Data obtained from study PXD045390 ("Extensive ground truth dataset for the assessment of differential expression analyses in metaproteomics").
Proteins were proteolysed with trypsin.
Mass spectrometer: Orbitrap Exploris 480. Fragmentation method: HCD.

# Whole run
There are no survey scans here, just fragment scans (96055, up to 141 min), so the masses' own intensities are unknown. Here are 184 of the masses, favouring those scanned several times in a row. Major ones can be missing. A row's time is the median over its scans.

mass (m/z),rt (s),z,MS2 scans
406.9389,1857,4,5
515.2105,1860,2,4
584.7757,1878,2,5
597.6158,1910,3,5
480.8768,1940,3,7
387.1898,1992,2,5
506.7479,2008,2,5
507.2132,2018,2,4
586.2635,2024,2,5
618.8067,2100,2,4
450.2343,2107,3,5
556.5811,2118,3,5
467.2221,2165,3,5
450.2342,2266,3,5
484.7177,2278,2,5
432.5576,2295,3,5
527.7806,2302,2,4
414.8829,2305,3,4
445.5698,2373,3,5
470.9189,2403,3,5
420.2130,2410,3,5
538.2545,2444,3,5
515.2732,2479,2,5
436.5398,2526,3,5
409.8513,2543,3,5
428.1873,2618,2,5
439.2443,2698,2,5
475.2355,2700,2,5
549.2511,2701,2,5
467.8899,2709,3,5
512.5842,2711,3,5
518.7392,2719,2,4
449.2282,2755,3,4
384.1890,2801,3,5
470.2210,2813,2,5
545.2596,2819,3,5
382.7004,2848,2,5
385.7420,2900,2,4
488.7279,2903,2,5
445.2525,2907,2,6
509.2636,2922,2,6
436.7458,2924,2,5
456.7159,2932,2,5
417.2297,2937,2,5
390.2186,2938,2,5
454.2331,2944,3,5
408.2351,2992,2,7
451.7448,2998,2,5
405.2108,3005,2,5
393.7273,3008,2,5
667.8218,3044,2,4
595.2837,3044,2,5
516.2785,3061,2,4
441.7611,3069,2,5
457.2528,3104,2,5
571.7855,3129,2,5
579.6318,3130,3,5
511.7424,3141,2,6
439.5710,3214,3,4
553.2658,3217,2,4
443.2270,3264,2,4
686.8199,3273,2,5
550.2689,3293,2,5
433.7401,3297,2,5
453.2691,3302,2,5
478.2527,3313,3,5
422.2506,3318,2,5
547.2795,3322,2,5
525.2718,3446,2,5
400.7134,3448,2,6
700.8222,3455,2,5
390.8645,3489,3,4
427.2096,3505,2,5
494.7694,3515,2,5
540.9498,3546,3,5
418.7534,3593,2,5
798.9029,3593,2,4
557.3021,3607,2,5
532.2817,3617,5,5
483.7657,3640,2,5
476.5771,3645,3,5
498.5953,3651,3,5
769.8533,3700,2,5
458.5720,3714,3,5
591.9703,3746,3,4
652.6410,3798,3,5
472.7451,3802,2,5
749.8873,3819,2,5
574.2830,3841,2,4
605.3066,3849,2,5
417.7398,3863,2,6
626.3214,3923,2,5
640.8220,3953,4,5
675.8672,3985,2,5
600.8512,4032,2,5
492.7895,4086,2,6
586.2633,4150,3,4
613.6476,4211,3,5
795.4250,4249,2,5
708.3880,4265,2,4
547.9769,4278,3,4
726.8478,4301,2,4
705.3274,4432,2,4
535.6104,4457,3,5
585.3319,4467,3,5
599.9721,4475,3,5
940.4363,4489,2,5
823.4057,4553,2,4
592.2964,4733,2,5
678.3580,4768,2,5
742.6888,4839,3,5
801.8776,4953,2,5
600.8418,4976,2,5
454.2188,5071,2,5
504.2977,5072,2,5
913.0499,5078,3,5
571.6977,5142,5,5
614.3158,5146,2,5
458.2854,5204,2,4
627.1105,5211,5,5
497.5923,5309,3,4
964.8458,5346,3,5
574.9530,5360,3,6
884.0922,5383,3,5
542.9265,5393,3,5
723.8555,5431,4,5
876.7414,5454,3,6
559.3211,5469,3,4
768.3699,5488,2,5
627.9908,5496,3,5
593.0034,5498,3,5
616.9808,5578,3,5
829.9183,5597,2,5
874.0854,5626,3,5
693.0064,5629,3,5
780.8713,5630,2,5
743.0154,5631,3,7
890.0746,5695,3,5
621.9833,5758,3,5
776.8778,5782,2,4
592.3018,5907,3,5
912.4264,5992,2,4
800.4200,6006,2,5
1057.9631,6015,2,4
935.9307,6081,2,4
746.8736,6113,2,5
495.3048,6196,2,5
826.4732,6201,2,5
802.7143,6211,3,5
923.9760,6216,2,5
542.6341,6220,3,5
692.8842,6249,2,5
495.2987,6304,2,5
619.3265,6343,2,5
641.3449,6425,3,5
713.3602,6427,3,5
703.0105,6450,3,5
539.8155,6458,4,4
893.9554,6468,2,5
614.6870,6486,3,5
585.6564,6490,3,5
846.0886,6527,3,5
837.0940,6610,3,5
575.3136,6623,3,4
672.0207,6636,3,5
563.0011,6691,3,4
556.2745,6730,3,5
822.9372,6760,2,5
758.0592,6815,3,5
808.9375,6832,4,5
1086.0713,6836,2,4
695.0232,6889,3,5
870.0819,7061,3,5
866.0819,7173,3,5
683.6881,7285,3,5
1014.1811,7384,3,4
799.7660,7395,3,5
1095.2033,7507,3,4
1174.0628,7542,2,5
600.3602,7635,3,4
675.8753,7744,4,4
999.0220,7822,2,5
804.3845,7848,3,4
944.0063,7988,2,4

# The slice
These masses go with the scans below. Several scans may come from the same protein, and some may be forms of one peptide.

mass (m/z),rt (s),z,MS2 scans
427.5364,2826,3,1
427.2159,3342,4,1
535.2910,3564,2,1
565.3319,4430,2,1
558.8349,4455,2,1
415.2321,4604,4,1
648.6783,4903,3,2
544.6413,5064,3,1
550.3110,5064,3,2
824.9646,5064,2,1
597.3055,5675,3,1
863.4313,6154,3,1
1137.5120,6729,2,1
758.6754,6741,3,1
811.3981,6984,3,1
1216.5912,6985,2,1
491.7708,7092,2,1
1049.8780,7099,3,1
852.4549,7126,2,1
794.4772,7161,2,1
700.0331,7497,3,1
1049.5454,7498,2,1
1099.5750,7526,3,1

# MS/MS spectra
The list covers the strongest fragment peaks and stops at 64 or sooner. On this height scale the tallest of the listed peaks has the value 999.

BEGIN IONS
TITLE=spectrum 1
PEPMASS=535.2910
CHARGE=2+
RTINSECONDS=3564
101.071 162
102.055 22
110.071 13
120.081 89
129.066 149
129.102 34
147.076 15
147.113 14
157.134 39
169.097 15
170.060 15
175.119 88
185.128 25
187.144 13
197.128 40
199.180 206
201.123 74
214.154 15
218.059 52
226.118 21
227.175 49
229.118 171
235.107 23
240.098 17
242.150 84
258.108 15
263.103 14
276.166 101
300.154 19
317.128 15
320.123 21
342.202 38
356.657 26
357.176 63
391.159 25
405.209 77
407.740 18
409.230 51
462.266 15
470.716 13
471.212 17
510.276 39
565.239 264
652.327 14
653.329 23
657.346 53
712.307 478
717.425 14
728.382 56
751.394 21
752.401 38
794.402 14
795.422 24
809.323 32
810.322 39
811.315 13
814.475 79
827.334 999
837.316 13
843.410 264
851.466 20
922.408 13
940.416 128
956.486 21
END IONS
Peptide candidates:
1. LIDAFTPHR (almost certain)
Interpreted peaks:
843.410 y7
199.180 a2
120.081 immonium F
175.119 y1
728.382 y6
657.346 y5
409.230 y3
227.175 b2
510.276 y4
342.202 b3
956.486 y8
300.154 internal IDA
110.071 immonium H
Another precursor seems to contribute: GAIDFC[+57.0215]ETR, charge 2, m/z 534.74; its peaks: b2 129.066, b3 242.150, y2 276.166, b4 357.176, y3 405.209, y4 565.239, y5 712.307, y6 827.334, y7 940.416

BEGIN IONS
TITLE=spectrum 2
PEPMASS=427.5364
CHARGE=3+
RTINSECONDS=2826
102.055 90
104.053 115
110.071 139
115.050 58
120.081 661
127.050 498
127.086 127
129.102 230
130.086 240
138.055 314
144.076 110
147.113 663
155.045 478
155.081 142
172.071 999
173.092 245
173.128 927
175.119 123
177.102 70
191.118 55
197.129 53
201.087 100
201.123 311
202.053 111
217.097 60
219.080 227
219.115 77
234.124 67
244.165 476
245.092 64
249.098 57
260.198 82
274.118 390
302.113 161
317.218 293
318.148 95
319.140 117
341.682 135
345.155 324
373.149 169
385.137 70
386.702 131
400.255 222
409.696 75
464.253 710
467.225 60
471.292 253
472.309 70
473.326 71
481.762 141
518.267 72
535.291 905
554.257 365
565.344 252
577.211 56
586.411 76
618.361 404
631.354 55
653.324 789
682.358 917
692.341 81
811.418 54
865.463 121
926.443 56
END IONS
Peptide candidates:
1. AEGPDDMPAHIK (highly likely)
Interpreted peaks:
147.113 y1
565.344 y5
173.092 a2
130.086 y1-NH3
129.102 y1-H2O
110.071 immonium H
104.053 immonium M
201.087 b2
102.055 immonium E
260.198 y2
926.443 y8
811.418 y7
Another precursor seems to contribute: GNFAM[+15.9949]GIK, charge 2, m/z 427.21; its peaks: b2 172.071, y3 317.218, b3 319.140, y4 464.253, y5 535.291, y6 682.358

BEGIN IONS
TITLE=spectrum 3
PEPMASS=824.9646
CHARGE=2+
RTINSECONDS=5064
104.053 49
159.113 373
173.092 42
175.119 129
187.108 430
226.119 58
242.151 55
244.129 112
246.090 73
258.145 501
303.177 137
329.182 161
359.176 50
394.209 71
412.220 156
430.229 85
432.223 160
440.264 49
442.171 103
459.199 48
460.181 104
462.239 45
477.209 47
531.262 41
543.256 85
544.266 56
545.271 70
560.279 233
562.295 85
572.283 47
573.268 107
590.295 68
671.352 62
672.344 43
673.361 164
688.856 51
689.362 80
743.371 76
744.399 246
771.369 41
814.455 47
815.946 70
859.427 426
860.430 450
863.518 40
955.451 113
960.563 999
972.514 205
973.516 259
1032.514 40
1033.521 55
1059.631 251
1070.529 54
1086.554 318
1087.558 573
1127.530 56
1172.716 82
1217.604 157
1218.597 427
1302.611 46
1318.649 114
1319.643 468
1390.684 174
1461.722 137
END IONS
Peptide candidates:
1. QGGSFIVPPNLVHGVK (highly likely)
Interpreted peaks:
960.563 y9
1059.631 y10
573.268 b6-NH3
460.181 b5-NH3
562.295 a6
1172.716 y11
689.362 b7
590.295 b6
671.352 b7-H2O
440.264 y4
459.199 b5-H2O
572.283 b6-H2O
477.209 b5
863.518 y8
Another precursor seems to contribute: SVAATMNLDALQEQR, charge 2, m/z 823.91; its peaks: y1 175.119, b2 187.108, b3 258.145, y2 303.177, b4 329.182, b5 430.229, y3 432.223, y4 560.279, y5 673.361, y6 744.399, y7 859.427, y8 972.514, y9 1086.554, y11 1318.649

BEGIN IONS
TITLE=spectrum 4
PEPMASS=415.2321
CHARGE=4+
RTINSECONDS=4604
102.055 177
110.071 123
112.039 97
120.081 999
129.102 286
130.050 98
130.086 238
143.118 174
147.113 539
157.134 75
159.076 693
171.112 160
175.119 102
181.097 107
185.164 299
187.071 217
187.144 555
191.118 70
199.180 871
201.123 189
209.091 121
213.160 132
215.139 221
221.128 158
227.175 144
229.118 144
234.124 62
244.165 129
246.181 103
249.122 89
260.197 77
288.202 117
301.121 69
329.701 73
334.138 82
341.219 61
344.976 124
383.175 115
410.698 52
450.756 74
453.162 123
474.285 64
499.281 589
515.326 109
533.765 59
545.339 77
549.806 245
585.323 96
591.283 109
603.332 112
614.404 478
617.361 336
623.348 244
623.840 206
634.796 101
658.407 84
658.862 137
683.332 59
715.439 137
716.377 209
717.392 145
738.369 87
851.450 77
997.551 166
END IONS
Peptide candidates:
1. LIDAFTPHRAEFLK (almost certain)
Interpreted peaks:
120.081 immonium F
199.180 a2
499.281 y8^2+
147.113 y1
129.102 y1-H2O
549.806 y9^2+
130.086 y1-NH3
716.377 y12^2+
102.055 immonium E
997.551 y8
227.175 b2
658.862 y11^2+
110.071 immonium H
738.369 internal PHRAEF
334.138 internal DAF
260.197 y2
450.756 y7^2+

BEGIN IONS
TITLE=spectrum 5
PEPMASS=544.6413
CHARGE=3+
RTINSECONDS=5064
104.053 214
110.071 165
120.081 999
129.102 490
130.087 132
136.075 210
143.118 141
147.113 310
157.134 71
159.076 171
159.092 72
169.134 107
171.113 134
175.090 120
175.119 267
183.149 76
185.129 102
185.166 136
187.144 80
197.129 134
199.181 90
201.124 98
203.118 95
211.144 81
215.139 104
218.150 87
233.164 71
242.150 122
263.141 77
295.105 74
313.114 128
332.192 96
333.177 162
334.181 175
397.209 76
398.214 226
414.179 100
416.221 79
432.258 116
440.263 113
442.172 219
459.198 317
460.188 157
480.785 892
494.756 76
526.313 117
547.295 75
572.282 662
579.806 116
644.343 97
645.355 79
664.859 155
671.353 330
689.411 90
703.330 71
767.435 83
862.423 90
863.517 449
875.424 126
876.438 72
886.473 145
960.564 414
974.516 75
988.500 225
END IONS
Compared with scan 3, this peptide measures about 17.01 Da lighter. Recurring here: that scan's y4, y8 and y9. Moved by the same mass: scan 3's b5 to 460.188.
Peptide candidates:
1. [-17.0265]-QGGSFIVPPNLVHGVK (highly likely)
Interpreted peaks:
120.081 immonium F
480.785 y9^2+
129.102 y1-H2O
863.517 y8
960.564 y9
147.113 y1
442.172 b5-H2O
110.071 immonium H
460.188 b5
130.087 y1-NH3
313.114 b4
432.258 y8^2+
440.263 y4
295.105 b4-H2O

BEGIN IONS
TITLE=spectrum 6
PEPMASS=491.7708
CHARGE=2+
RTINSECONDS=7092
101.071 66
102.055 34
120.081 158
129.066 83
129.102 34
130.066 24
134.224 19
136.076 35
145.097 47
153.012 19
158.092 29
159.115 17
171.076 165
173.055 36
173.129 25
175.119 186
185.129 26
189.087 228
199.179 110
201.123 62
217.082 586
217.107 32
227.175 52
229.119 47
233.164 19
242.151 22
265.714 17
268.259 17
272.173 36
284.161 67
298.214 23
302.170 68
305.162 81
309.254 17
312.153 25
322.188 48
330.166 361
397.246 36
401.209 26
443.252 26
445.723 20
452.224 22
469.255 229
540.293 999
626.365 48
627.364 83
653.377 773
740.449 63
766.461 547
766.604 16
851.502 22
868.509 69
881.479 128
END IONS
Peptide candidates:
1. TDLLAFFR (almost certain)
Interpreted peaks:
540.293 y4
653.377 y5
217.082 b2
766.461 y6
330.166 b3
469.255 y3
189.087 a2
175.119 y1
120.081 immonium F
199.179 internal LL-CO
305.162 y2-NH3
302.170 a3
201.123 internal DL-CO
227.175 internal LL
322.188 y2
229.119 internal DL
158.092 y1-NH3
185.129 internal LA
443.252 b4
312.153 b3-H2O
298.214 internal LLA
452.224 y3-NH3

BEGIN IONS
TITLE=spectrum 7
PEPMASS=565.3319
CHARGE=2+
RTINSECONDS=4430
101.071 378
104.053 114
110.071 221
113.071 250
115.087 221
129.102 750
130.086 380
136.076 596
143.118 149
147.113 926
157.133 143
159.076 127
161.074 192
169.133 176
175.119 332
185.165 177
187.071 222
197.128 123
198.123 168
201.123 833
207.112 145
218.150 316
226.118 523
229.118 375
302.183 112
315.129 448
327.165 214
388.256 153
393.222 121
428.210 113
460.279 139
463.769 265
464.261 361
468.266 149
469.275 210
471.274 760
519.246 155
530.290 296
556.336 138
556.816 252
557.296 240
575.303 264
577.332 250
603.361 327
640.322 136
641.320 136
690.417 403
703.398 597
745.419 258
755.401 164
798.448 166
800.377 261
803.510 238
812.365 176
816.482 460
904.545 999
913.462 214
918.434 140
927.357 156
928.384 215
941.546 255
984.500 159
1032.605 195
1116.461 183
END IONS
Peptide candidates:
1. PQTILTLSTR (almost certain)
Interpreted peaks:
904.545 y8
226.118 b2
690.417 y6
101.071 immonium Q
175.119 y1
556.816 precursor-NH3^2+
577.332 y5
327.165 b3
1032.605 y9
198.123 a2

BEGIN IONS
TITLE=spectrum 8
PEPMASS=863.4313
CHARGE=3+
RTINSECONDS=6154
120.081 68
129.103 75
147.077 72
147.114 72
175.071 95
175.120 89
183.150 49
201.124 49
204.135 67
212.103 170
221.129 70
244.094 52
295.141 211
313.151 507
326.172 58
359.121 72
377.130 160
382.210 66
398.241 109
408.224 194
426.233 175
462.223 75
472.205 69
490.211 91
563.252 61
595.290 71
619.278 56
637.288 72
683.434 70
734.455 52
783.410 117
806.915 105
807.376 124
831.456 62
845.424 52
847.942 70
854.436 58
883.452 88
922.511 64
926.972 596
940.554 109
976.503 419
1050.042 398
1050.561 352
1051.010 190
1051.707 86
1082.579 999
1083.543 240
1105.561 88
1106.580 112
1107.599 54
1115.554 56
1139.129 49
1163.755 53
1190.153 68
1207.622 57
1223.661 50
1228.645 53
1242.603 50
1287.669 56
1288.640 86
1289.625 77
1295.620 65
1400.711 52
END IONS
Peptide candidates:
1. SSSDLFVSAEGAEWVNPEPGVVRR (highly likely)
Interpreted peaks:
926.972 y17^2+
976.503 y18^2+
1050.042 y19^2+
377.130 b4
783.410 y14^2+
1106.580 y20^2+
175.071 b2
490.211 b5
175.120 y1
883.452 y16^2+
462.223 a5
147.077 a2
359.121 b4-H2O
637.288 b6
847.942 y15^2+
683.434 y6
472.205 b5-H2O
120.081 immonium F
1207.622 y22^2+
619.278 b6-H2O
244.094 b3-H2O
1242.603 y23-NH3^2+

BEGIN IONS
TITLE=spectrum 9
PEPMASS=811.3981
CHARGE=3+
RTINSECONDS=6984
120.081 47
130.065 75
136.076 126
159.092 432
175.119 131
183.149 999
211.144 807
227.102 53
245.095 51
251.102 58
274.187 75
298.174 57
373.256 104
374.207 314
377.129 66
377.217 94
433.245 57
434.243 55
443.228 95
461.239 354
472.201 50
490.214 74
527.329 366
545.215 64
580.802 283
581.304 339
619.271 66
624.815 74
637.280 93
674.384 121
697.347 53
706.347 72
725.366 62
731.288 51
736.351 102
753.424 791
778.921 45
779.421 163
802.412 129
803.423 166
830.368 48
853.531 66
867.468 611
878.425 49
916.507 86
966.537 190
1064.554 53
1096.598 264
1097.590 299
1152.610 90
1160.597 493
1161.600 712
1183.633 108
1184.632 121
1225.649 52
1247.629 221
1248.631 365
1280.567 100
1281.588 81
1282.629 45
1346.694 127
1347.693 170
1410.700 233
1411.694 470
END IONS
Compared with scan 8, the neutral mass is about 156.10 Da lighter. The peaks in common include that scan's b4, b5, b6 and y1. Shifted by that mass: scan 8's y6 to 527.329 (y5 here).
Peptide candidates:
1. SSSDLFVSAEGAEWVNPEPGVVR (almost certain)
Interpreted peaks:
753.424 y7
867.468 y8
159.092 immonium W
527.329 y5
966.537 y9
175.119 y1
373.256 y3
736.351 b7
1280.567 b13
377.217 y7^2+
637.280 b6
1152.610 y10
274.187 y2
490.214 b5
377.129 b4
619.271 b6-H2O
472.201 b5-H2O
120.081 immonium F

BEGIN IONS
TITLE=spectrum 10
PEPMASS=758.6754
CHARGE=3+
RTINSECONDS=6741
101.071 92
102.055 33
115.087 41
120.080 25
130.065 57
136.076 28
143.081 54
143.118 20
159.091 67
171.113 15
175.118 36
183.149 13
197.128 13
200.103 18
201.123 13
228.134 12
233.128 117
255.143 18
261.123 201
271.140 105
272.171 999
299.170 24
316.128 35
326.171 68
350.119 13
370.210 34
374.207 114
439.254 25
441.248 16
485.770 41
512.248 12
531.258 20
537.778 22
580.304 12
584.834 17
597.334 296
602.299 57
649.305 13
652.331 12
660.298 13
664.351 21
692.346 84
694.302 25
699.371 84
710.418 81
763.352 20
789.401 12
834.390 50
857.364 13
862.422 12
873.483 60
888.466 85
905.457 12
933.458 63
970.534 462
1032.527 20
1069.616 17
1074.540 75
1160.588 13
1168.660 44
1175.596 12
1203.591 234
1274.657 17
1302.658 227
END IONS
Peptide candidates:
1. GLFDDTAQELAAANYEESSSR (highly likely)
Interpreted peaks:
101.071 immonium Q
175.118 y1
102.055 immonium E
136.076 immonium Y
120.080 immonium F
694.302 y6
143.118 a2
171.113 b2
857.364 y7
649.305 y12^2+
Another precursor seems to contribute: AAQVANHPVWEVPYLPIDPR, charge 3, m/z 758.07; its peaks: b2 143.081, b3 271.140, y2 272.171, b4 370.210, b5 441.248, y5 597.334, b7 692.346, y6 710.418, b8 789.401, y7 873.483, b9 888.466, y8 970.534, b11 1203.591, b12 1302.658

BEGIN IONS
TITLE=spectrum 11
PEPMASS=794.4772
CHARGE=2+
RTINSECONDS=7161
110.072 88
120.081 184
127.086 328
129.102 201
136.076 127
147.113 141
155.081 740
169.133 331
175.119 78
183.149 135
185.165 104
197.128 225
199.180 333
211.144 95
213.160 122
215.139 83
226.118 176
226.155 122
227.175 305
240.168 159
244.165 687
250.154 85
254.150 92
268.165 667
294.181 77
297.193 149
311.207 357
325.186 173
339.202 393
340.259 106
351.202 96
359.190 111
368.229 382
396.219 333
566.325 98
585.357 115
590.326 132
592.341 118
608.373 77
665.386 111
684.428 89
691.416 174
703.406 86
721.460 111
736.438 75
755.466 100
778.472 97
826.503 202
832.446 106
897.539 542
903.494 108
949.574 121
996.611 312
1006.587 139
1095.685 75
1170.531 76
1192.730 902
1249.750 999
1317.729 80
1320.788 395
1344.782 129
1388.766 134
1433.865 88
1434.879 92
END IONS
Peptide candidates:
1. GPLAGPVVAAAVILDPK (almost certain)
Interpreted peaks:
1249.750 y13
1192.730 y12
155.081 b2
244.165 y2
268.165 b3
897.539 y9
1320.788 y14
339.202 b4
368.229 a5
311.207 a4
396.219 b5
199.180 internal IL-CO
169.133 internal PV-CO
127.086 a2
996.611 y10
227.175 internal IL
197.128 internal PV
826.503 y8
129.102 y1-H2O
226.118 internal AGP
691.416 b8
325.186 internal AGPV
240.168 a3
147.113 y1
183.149 internal PL-CO
1344.782 b15
226.155 y2-H2O
213.160 internal VI
592.341 b7
585.357 y5
359.190 y3
185.165 internal VI-CO
755.466 y7
211.144 internal PL
1434.879 y15 isotope
254.150 internal GPV
684.428 y6
1433.865 y15
250.154 b3-H2O
1095.685 y11

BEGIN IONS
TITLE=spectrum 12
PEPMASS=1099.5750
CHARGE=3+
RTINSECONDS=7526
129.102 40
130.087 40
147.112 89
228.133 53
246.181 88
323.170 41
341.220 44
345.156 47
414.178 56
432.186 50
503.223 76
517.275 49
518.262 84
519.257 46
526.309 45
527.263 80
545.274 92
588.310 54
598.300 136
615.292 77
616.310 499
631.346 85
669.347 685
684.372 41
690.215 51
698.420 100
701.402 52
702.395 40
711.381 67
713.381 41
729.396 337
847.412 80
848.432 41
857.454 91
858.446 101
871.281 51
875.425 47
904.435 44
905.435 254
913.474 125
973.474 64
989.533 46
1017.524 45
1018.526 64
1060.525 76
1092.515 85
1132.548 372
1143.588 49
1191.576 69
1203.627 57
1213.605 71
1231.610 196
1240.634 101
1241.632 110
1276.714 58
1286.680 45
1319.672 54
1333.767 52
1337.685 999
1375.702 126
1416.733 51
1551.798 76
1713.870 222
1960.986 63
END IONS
Peptide candidates:
1. AIC[+57.0215]SLAIPASYVLTDGLDVPPGLDC[+57.0215]PGQAVVK (highly likely)
Interpreted peaks:
1337.685 y13
669.347 y13^2+
616.310 b6
729.396 b7
598.300 b6-H2O
1241.632 y12 isotope
1240.634 y12
858.446 y8
698.420 y7
545.274 b5
147.112 y1
246.181 y2
631.346 internal PASYVL
518.262 internal PASYV
527.263 b5-H2O
1551.798 y15
711.381 b7-H2O
973.474 y9
414.178 b4-H2O
1319.672 y13-H2O
701.402 a7
432.186 b4
1143.588 y11
345.156 b3
1017.524 y20-NH3^2+
130.087 y1-NH3
129.102 y1-H2O

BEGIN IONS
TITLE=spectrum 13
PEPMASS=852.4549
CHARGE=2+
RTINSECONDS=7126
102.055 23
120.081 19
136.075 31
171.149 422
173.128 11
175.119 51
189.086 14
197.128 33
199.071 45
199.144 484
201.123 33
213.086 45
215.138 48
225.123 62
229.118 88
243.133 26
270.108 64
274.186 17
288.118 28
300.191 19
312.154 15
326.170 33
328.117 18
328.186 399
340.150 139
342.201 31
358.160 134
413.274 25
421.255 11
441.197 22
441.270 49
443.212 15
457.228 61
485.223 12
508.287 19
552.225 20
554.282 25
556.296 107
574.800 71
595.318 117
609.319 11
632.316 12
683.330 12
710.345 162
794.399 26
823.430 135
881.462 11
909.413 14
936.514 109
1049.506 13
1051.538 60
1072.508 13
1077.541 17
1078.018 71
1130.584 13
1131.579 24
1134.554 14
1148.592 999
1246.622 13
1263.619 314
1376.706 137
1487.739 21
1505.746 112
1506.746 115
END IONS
Peptide candidates:
1. VVELDPDLIDSSFVR (highly likely)
Interpreted peaks:
1148.592 y10
199.144 b2
171.149 a2
328.186 b3
1263.619 y11
710.345 y6
340.150 internal ELD-H2O
1376.706 y12
823.430 y7
358.160 internal ELD
595.318 y5
1506.746 y13 isotope
1505.746 y13
936.514 y8
556.296 b5
229.118 internal VE
574.800 y10^2+
225.123 internal EL-H2O
457.228 internal VELD
1051.538 y9
175.119 y1
441.270 b4
215.138 internal EL-CO
213.086 internal DP
326.170 internal LDP
201.123 internal VE-CO
342.201 internal VEL
243.133 internal EL
794.399 y14-NH3^2+
554.282 internal PDLID
413.274 a4
102.055 immonium E
441.197 internal LDPD
1487.739 y13-H2O
300.191 a3
120.081 immonium F
508.287 y4
274.186 y2
1130.584 y10-H2O
632.316 y11^2+
881.462 b8
421.255 y3

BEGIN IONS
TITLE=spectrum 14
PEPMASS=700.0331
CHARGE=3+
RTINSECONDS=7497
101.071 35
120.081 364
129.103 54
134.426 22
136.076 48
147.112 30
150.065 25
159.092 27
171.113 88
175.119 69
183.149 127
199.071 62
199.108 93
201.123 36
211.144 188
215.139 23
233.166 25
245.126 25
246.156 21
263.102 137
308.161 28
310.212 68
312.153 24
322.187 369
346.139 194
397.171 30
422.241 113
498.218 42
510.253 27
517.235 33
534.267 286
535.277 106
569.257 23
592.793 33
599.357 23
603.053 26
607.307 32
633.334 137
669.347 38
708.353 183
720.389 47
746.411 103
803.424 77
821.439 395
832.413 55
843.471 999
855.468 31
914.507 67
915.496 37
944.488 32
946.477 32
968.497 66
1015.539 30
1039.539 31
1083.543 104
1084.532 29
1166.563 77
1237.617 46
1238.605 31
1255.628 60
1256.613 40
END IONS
Peptide candidates:
1. TPPDSPLLFDTAPLVPDFR (almost certain)
Interpreted peaks:
843.471 y7
821.439 b8
322.187 y2
120.081 immonium F
534.267 y4
211.144 internal PL
708.353 b7
263.102 internal FD
633.334 y5
183.149 internal PL-CO
422.241 y7^2+
1083.543 b10
746.411 y6
199.108 b2
171.113 a2
1166.563 b11-H2O
803.424 b8-H2O
175.119 y1
310.212 internal PLV
914.507 y8
968.497 b9
1255.628 b12
1237.617 b12-H2O
498.218 b5
517.235 y4-NH3
607.307 internal PPDSPL
397.171 internal PPDS
308.161 y5-H2O^2+
510.253 internal PDSPL
312.153 internal VPD

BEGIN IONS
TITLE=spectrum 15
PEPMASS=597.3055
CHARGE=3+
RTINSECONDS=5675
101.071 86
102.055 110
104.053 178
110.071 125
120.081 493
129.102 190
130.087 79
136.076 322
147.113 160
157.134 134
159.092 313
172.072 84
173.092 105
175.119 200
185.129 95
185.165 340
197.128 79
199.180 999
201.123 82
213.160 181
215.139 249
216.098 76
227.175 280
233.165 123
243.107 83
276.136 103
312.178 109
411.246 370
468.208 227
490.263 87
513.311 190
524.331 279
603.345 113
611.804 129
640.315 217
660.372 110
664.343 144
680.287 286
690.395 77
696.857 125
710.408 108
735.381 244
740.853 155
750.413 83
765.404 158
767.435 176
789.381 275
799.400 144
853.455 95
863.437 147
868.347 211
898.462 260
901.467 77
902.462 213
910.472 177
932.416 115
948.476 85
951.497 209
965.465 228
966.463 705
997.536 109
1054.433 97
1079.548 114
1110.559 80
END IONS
Peptide candidates:
1. LVPPASDPDMGWIVHR (almost certain)
Interpreted peaks:
411.246 y3
185.165 a2
159.092 immonium W
524.331 y4
789.381 y14^2+
468.208 internal PPASD
175.119 y1
213.160 b2
104.053 immonium M
767.435 y6
740.853 y13^2+
799.400 b15-H2O^2+
110.071 immonium H
312.178 y2
710.408 y5
750.413 y6-NH3
1110.559 y9
Another precursor seems to contribute: GEDDRLIVVIGPC[+57.0215]SIHDPVAAR, charge 4, m/z 598.06; its peaks: y5 513.311, y7 765.404, b8 898.462, b9 997.536

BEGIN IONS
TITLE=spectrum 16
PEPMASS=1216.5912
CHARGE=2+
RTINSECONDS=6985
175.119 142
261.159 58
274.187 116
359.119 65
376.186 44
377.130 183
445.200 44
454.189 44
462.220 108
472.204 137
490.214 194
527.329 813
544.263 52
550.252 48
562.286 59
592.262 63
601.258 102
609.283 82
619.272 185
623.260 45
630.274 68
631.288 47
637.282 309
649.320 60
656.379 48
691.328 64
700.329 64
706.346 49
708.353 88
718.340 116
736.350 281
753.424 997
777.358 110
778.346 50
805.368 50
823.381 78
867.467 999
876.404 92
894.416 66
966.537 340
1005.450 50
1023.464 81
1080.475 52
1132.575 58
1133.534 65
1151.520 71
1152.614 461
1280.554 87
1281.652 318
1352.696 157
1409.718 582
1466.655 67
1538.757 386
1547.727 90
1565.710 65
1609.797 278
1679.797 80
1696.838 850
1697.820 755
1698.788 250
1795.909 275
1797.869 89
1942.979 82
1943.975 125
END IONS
The same neutral mass as scan 9, in a different charge state and at about the same time. Recurring here: scan 9's b13, y1, y2, y5, y7, y8, y9 and y10.
Peptide candidates:
1. SSSDLFVSAEGAEWVNPEPGVVR (almost certain)
Interpreted peaks:
867.467 y8
753.424 y7
1696.838 y16
527.329 y5
1409.718 y13
1152.614 y10
1538.757 y14
966.537 y9
1281.652 y11
637.282 b6
736.350 b7
1609.797 y15
1795.909 y17
490.214 b5
619.272 b6-H2O
377.130 b4
1352.696 y12
175.119 y1
472.204 b5-H2O
1943.975 y18 isotope
718.340 b7-H2O
274.187 y2
462.220 a5
876.404 b9-H2O
708.353 a7
1280.554 b13
1942.979 y18
1023.464 b10
1679.797 y16-NH3
823.381 b8
1151.520 b12
1466.655 b14
894.416 b9
1565.710 b15
359.119 b4-H2O
261.159 internal LF
1080.475 b11
805.368 b8-H2O
1005.450 b10-H2O
376.186 internal DLF

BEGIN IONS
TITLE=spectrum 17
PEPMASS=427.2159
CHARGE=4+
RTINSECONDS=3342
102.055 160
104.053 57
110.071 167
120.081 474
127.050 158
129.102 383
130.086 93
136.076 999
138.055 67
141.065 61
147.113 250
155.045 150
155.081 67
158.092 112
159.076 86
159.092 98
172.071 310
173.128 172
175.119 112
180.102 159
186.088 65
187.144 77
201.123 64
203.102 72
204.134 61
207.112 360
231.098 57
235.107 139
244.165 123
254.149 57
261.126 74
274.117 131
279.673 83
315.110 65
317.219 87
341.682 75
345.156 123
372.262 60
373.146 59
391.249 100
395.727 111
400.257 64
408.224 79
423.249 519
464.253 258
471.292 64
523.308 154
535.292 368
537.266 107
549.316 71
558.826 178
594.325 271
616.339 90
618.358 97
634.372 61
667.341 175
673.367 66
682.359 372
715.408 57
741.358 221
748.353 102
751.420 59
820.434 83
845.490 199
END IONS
Peptide candidates:
1. EAKPETTEFDWKPK (highly likely)
Interpreted peaks:
120.081 immonium F
129.102 y1-H2O
147.113 y1
102.055 a1
244.165 y2
537.266 b5-H2O
159.092 immonium W
130.086 y1-NH3
820.434 y6
279.673 y4^2+
408.224 b4-H2O
673.367 y5
372.262 y3

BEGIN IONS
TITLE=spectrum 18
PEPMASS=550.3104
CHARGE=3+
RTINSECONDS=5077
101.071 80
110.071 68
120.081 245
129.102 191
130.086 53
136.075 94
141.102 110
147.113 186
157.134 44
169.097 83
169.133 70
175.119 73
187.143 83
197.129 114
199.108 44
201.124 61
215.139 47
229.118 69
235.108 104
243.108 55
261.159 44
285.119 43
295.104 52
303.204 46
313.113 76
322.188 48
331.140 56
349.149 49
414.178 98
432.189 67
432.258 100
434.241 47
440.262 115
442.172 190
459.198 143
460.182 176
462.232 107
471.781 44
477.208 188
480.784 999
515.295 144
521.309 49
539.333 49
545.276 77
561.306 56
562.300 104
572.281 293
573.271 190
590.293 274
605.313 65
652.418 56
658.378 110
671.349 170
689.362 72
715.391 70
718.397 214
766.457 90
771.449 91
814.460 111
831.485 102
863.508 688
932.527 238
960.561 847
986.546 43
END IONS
The same neutral mass as scan 3, in a different charge state and at about the same time. Shared peaks include scan 3's b5, b6, b7, y4, y8 and y9.
Peptide candidates:
1. QGGSFIVPPNLVHGVK (almost certain)
Interpreted peaks:
480.784 y9^2+
960.561 y9
863.508 y8
572.281 b6-H2O
590.293 b6
120.081 immonium F
129.102 y1-H2O
573.271 b6-NH3
477.208 b5
147.113 y1
460.182 b5-NH3
671.349 b7-H2O
459.198 b5-H2O
440.262 y4
197.129 internal VP
562.300 a6
235.108 internal SF
432.258 y8^2+
766.457 y7
101.071 a1
313.113 b4-NH3
689.362 b7
169.133 internal VP-CO
110.071 immonium H
652.418 y6
243.108 b3
130.086 y1-NH3
521.309 internal PPNLV
349.149 internal GGSF
539.333 y5
303.204 y3
261.159 internal FI

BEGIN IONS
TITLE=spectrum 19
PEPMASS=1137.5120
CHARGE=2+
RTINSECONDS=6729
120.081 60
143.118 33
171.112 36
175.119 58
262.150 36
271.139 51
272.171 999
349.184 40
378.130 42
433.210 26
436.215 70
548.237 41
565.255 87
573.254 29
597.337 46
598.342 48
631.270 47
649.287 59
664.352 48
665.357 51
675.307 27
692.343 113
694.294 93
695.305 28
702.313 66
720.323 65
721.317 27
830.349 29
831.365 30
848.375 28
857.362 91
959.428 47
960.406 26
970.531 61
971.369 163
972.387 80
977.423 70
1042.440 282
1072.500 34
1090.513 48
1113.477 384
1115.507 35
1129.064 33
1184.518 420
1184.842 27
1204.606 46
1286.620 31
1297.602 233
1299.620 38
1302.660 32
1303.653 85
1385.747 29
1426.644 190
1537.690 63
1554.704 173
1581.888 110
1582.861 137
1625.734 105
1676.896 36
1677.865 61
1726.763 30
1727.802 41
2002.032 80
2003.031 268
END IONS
The same neutral mass as scan 10, in a different charge state and at about the same time. Recurring here: that scan's b2, y1, y6 and y7.
Peptide candidates:
1. GLFDDTAQELAAANYEESSSR (almost certain)
Interpreted peaks:
1184.518 y11
1113.477 y10
1042.440 y9
1297.602 y12
1426.644 y13
1554.704 y14
1625.734 y15
694.294 y6
857.362 y7
565.255 y5
977.423 b9
436.215 y4
702.313 b7-H2O
720.323 b7
1537.690 y14-NH3
120.081 immonium F
649.287 b6
175.119 y1
1090.513 b10
959.428 b9-H2O
631.270 b6-H2O
378.130 internal FDD
548.237 b5
349.184 y3
171.112 b2
262.150 y2
1072.500 b10-H2O
143.118 a2
1726.763 y16
831.365 b8-NH3
848.375 b8
960.406 b9-NH3
433.210 b4
Another precursor seems to contribute: AAQVANHPVWEVPYLPIDPR, charge 2, m/z 1136.60; its peaks: b3 271.139, y2 272.171, y5 597.337, b7 692.343, y8 970.531, b12 1302.660

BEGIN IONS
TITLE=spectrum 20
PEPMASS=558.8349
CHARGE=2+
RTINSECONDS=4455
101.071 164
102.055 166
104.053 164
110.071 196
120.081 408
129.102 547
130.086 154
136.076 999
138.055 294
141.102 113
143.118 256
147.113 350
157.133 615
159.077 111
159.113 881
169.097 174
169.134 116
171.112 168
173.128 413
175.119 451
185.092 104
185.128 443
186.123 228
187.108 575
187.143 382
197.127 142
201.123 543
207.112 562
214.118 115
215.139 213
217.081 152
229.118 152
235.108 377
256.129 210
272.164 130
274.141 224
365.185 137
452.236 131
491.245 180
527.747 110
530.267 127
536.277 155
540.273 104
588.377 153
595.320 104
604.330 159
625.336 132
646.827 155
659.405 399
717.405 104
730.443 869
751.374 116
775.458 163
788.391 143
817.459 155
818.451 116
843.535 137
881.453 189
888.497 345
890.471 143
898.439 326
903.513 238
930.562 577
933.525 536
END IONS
Peptide candidates:
1. SVSIAAASIVAK (almost certain)
Interpreted peaks:
159.113 a2
730.443 y8
930.562 y10
187.108 b2
129.102 y1-H2O
201.123 y2-NH3
659.405 y7
147.113 y1
274.141 b3
256.129 b3-H2O
169.097 b2-H2O
130.086 y1-NH3
588.377 y6
843.535 y9
214.118 internal AAA
Another precursor seems to contribute: YAANAFLAM[+15.9949]K, charge 2, m/z 558.28; its peaks: b2 235.108, y3 365.185, y5 625.336, b7 751.374, y8 881.453

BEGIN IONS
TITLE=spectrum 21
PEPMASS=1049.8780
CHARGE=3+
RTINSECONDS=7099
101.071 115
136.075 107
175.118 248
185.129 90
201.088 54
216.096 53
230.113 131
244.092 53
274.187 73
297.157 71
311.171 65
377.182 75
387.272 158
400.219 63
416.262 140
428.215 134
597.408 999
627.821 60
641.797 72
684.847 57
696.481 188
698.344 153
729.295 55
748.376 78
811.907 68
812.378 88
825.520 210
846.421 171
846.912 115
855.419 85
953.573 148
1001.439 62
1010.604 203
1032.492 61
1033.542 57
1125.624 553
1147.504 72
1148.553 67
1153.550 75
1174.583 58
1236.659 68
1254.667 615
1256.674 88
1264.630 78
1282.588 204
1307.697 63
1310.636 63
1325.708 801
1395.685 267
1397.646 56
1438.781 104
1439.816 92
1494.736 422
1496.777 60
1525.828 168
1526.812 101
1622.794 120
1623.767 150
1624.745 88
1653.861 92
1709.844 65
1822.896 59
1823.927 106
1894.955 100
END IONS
Peptide candidates:
1. LADQPLDREDELVQSIAEN[+0.9840]GQEVPILVR (almost certain)
Interpreted peaks:
597.408 y5
1325.708 y12
1254.667 y11
1125.624 y10
1494.736 b13
1395.685 b12
175.118 y1
825.520 y7
1282.588 b11
1010.604 y9
696.481 y6
846.421 b15-H2O^2+
1525.828 y14
387.272 y3
698.344 b12^2+
953.573 y8
428.215 b4
1622.794 b14
101.071 immonium Q
846.912 b15-NH3^2+
1438.781 y13
1653.861 y15
185.129 b2
855.419 b15^2+
1153.550 b10
274.187 y2
641.797 b11^2+
1236.659 y11-H2O
811.907 b14^2+
1709.844 b15
400.219 a4
1307.697 y12-H2O
1822.896 b16
201.088 internal AE
244.092 internal DQ
216.096 internal QS

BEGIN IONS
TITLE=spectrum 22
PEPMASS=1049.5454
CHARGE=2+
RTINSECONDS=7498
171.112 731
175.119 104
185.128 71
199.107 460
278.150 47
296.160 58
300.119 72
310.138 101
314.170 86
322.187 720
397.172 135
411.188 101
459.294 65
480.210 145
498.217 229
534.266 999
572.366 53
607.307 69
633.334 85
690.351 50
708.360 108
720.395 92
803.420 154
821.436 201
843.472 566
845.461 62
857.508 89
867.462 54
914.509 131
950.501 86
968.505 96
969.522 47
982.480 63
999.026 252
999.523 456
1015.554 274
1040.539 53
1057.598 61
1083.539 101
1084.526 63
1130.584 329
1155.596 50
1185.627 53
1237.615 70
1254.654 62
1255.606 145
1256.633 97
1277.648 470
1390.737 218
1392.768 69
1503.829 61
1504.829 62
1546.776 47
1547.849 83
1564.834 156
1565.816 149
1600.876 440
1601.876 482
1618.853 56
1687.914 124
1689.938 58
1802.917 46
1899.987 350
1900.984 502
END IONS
The same neutral mass as scan 14, at another charge and at about the same time. Shared peaks include that scan's b10, b12, y1, y2, y4, y5, y7 and y8.
Peptide candidates:
1. TPPDSPLLFDTAPLVPDFR (almost certain)
Interpreted peaks:
534.266 y4
171.112 a2
322.187 y2
843.472 y7
1900.984 y17 isotope
1601.876 y14 isotope
1277.648 y11
199.107 b2
999.523 y18^2+ isotope
1600.876 y14
1899.987 y17
1130.584 y10
1015.554 y9
999.026 y18^2+
498.217 b5
1390.737 y12
821.436 b8
1564.834 b15
803.420 b8-H2O
480.210 b5-H2O
1255.606 b12
397.172 internal PPDS
914.509 y8
1687.914 y15
708.360 b7
175.119 y1
310.138 internal PPD
411.188 b4
1083.539 b10
968.505 b9
950.501 y17^2+
633.334 y5
300.119 internal PDS
1237.615 b12-H2O
607.307 internal PPDSPL
1504.829 y13 isotope
1503.829 y13
296.160 b3
1040.539 precursor-H2O^2+
690.351 b7-H2O
278.150 b3-H2O
1802.917 y16

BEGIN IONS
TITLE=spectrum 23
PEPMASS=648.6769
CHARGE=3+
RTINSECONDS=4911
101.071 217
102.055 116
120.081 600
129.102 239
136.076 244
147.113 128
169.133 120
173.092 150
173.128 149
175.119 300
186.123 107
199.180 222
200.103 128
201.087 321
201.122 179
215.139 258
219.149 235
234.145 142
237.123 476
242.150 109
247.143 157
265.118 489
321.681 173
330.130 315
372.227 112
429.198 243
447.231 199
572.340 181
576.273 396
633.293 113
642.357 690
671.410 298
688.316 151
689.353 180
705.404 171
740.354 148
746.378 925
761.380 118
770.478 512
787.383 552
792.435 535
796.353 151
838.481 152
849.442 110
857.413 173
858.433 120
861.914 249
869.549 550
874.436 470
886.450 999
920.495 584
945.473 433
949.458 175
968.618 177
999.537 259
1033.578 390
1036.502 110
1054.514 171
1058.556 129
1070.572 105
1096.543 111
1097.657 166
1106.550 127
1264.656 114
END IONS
Peptide candidates:
1. KLDDTDVVIAQGIENSAR (highly likely)
Interpreted peaks:
886.450 b8
746.378 y7
787.383 b7
874.436 y8
945.473 y9
576.273 y5
175.119 y1
999.537 b9
101.071 immonium Q
447.231 y4
689.353 y6
857.413 y8-NH3
688.316 b6
1058.556 y10
102.055 immonium E
1070.572 b10
Another precursor seems to contribute: VFTFGKPAEEPVPAAVER, charge 3, m/z 648.68; its peaks: b2 247.143, y6 642.357, y8 838.481, b10 1106.550, y12 1264.656

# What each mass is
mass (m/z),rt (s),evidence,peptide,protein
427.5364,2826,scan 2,AEGPDDMPAHIK,YjbQ family protein (Q1MDV4)
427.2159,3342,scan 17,EAKPETTEFDWKPK,repBp11
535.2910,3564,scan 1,LIDAFTPHR,Pectin degradation protein (Q1M5Z9)
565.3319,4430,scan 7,PQTILTLSTR,YjbQ family protein (Q1MDV4)
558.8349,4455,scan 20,SVSIAAASIVAK,rnhB
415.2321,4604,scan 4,LIDAFTPHRAEFLK,Pectin degradation protein (Q1M5Z9)
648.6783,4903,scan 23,KLDDTDVVIAQGIENSAR,repBp11
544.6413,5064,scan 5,[-17.0265]-QGGSFIVPPNLVHGVK,Pectin degradation protein (Q1M5Z9)
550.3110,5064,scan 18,QGGSFIVPPNLVHGVK,Pectin degradation protein (Q1M5Z9)
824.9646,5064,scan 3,QGGSFIVPPNLVHGVK,Pectin degradation protein (Q1M5Z9)
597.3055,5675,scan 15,LVPPASDPDMGWIVHR,YjbQ family protein (Q1MDV4)
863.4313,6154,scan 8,SSSDLFVSAEGAEWVNPEPGVVRR,Pectin degradation protein (Q1M5Z9)
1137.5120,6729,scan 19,GLFDDTAQELAAANYEESSSR,repBp11
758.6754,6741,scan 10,GLFDDTAQELAAANYEESSSR,repBp11
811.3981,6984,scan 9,SSSDLFVSAEGAEWVNPEPGVVR,Pectin degradation protein (Q1M5Z9)
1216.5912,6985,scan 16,SSSDLFVSAEGAEWVNPEPGVVR,Pectin degradation protein (Q1M5Z9)
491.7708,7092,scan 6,TDLLAFFR,YjbQ family protein (Q1MDV4)
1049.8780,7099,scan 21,LADQPLDREDELVQSIAEN[+0.9840]GQEVPILVR,repBp11
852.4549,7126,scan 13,VVELDPDLIDSSFVR,repBp11
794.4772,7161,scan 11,GPLAGPVVAAAVILDPK,rnhB
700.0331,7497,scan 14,TPPDSPLLFDTAPLVPDFR,rnhB
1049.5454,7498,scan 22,TPPDSPLLFDTAPLVPDFR,rnhB
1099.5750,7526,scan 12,AIC[+57.0215]SLAIPASYVLTDGLDVPPGLDC[+57.0215]PGQAVVK,rnhB

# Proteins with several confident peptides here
- Scans 1, 3, 4, 5, 8, 9, 16 and 18: 5 peptides of Pectin degradation protein (pRL110387, Q1M5Z9, Rhizobium johnstonii). These scans cover residues 2-25, 77-92 and 99-112 of its 112 residues.
- Scans 2, 6, 7 and 15: 4 peptides of YjbQ family protein (RL3385, Q1MDV4, Rhizobium johnstonii). These scans cover residues 2-11, 59-66 and 68-95 of its 140 residues.
- Scans 10, 13, 17, 19, 21 and 23: 5 peptides of Replication protein B (repBp11, Q1M735, Rhizobium johnstonii). These scans cover residues 9-29, 62-76, 79-106, 140-157 and 266-279 of its 331 residues.
- Scans 11, 12, 14, 20 and 22: 4 peptides of Ribonuclease HII (rnhB, Q1MKS7, Rhizobium johnstonii). These scans cover residues 5-23, 45-61, 117-148 and 153-164 of its 229 residues.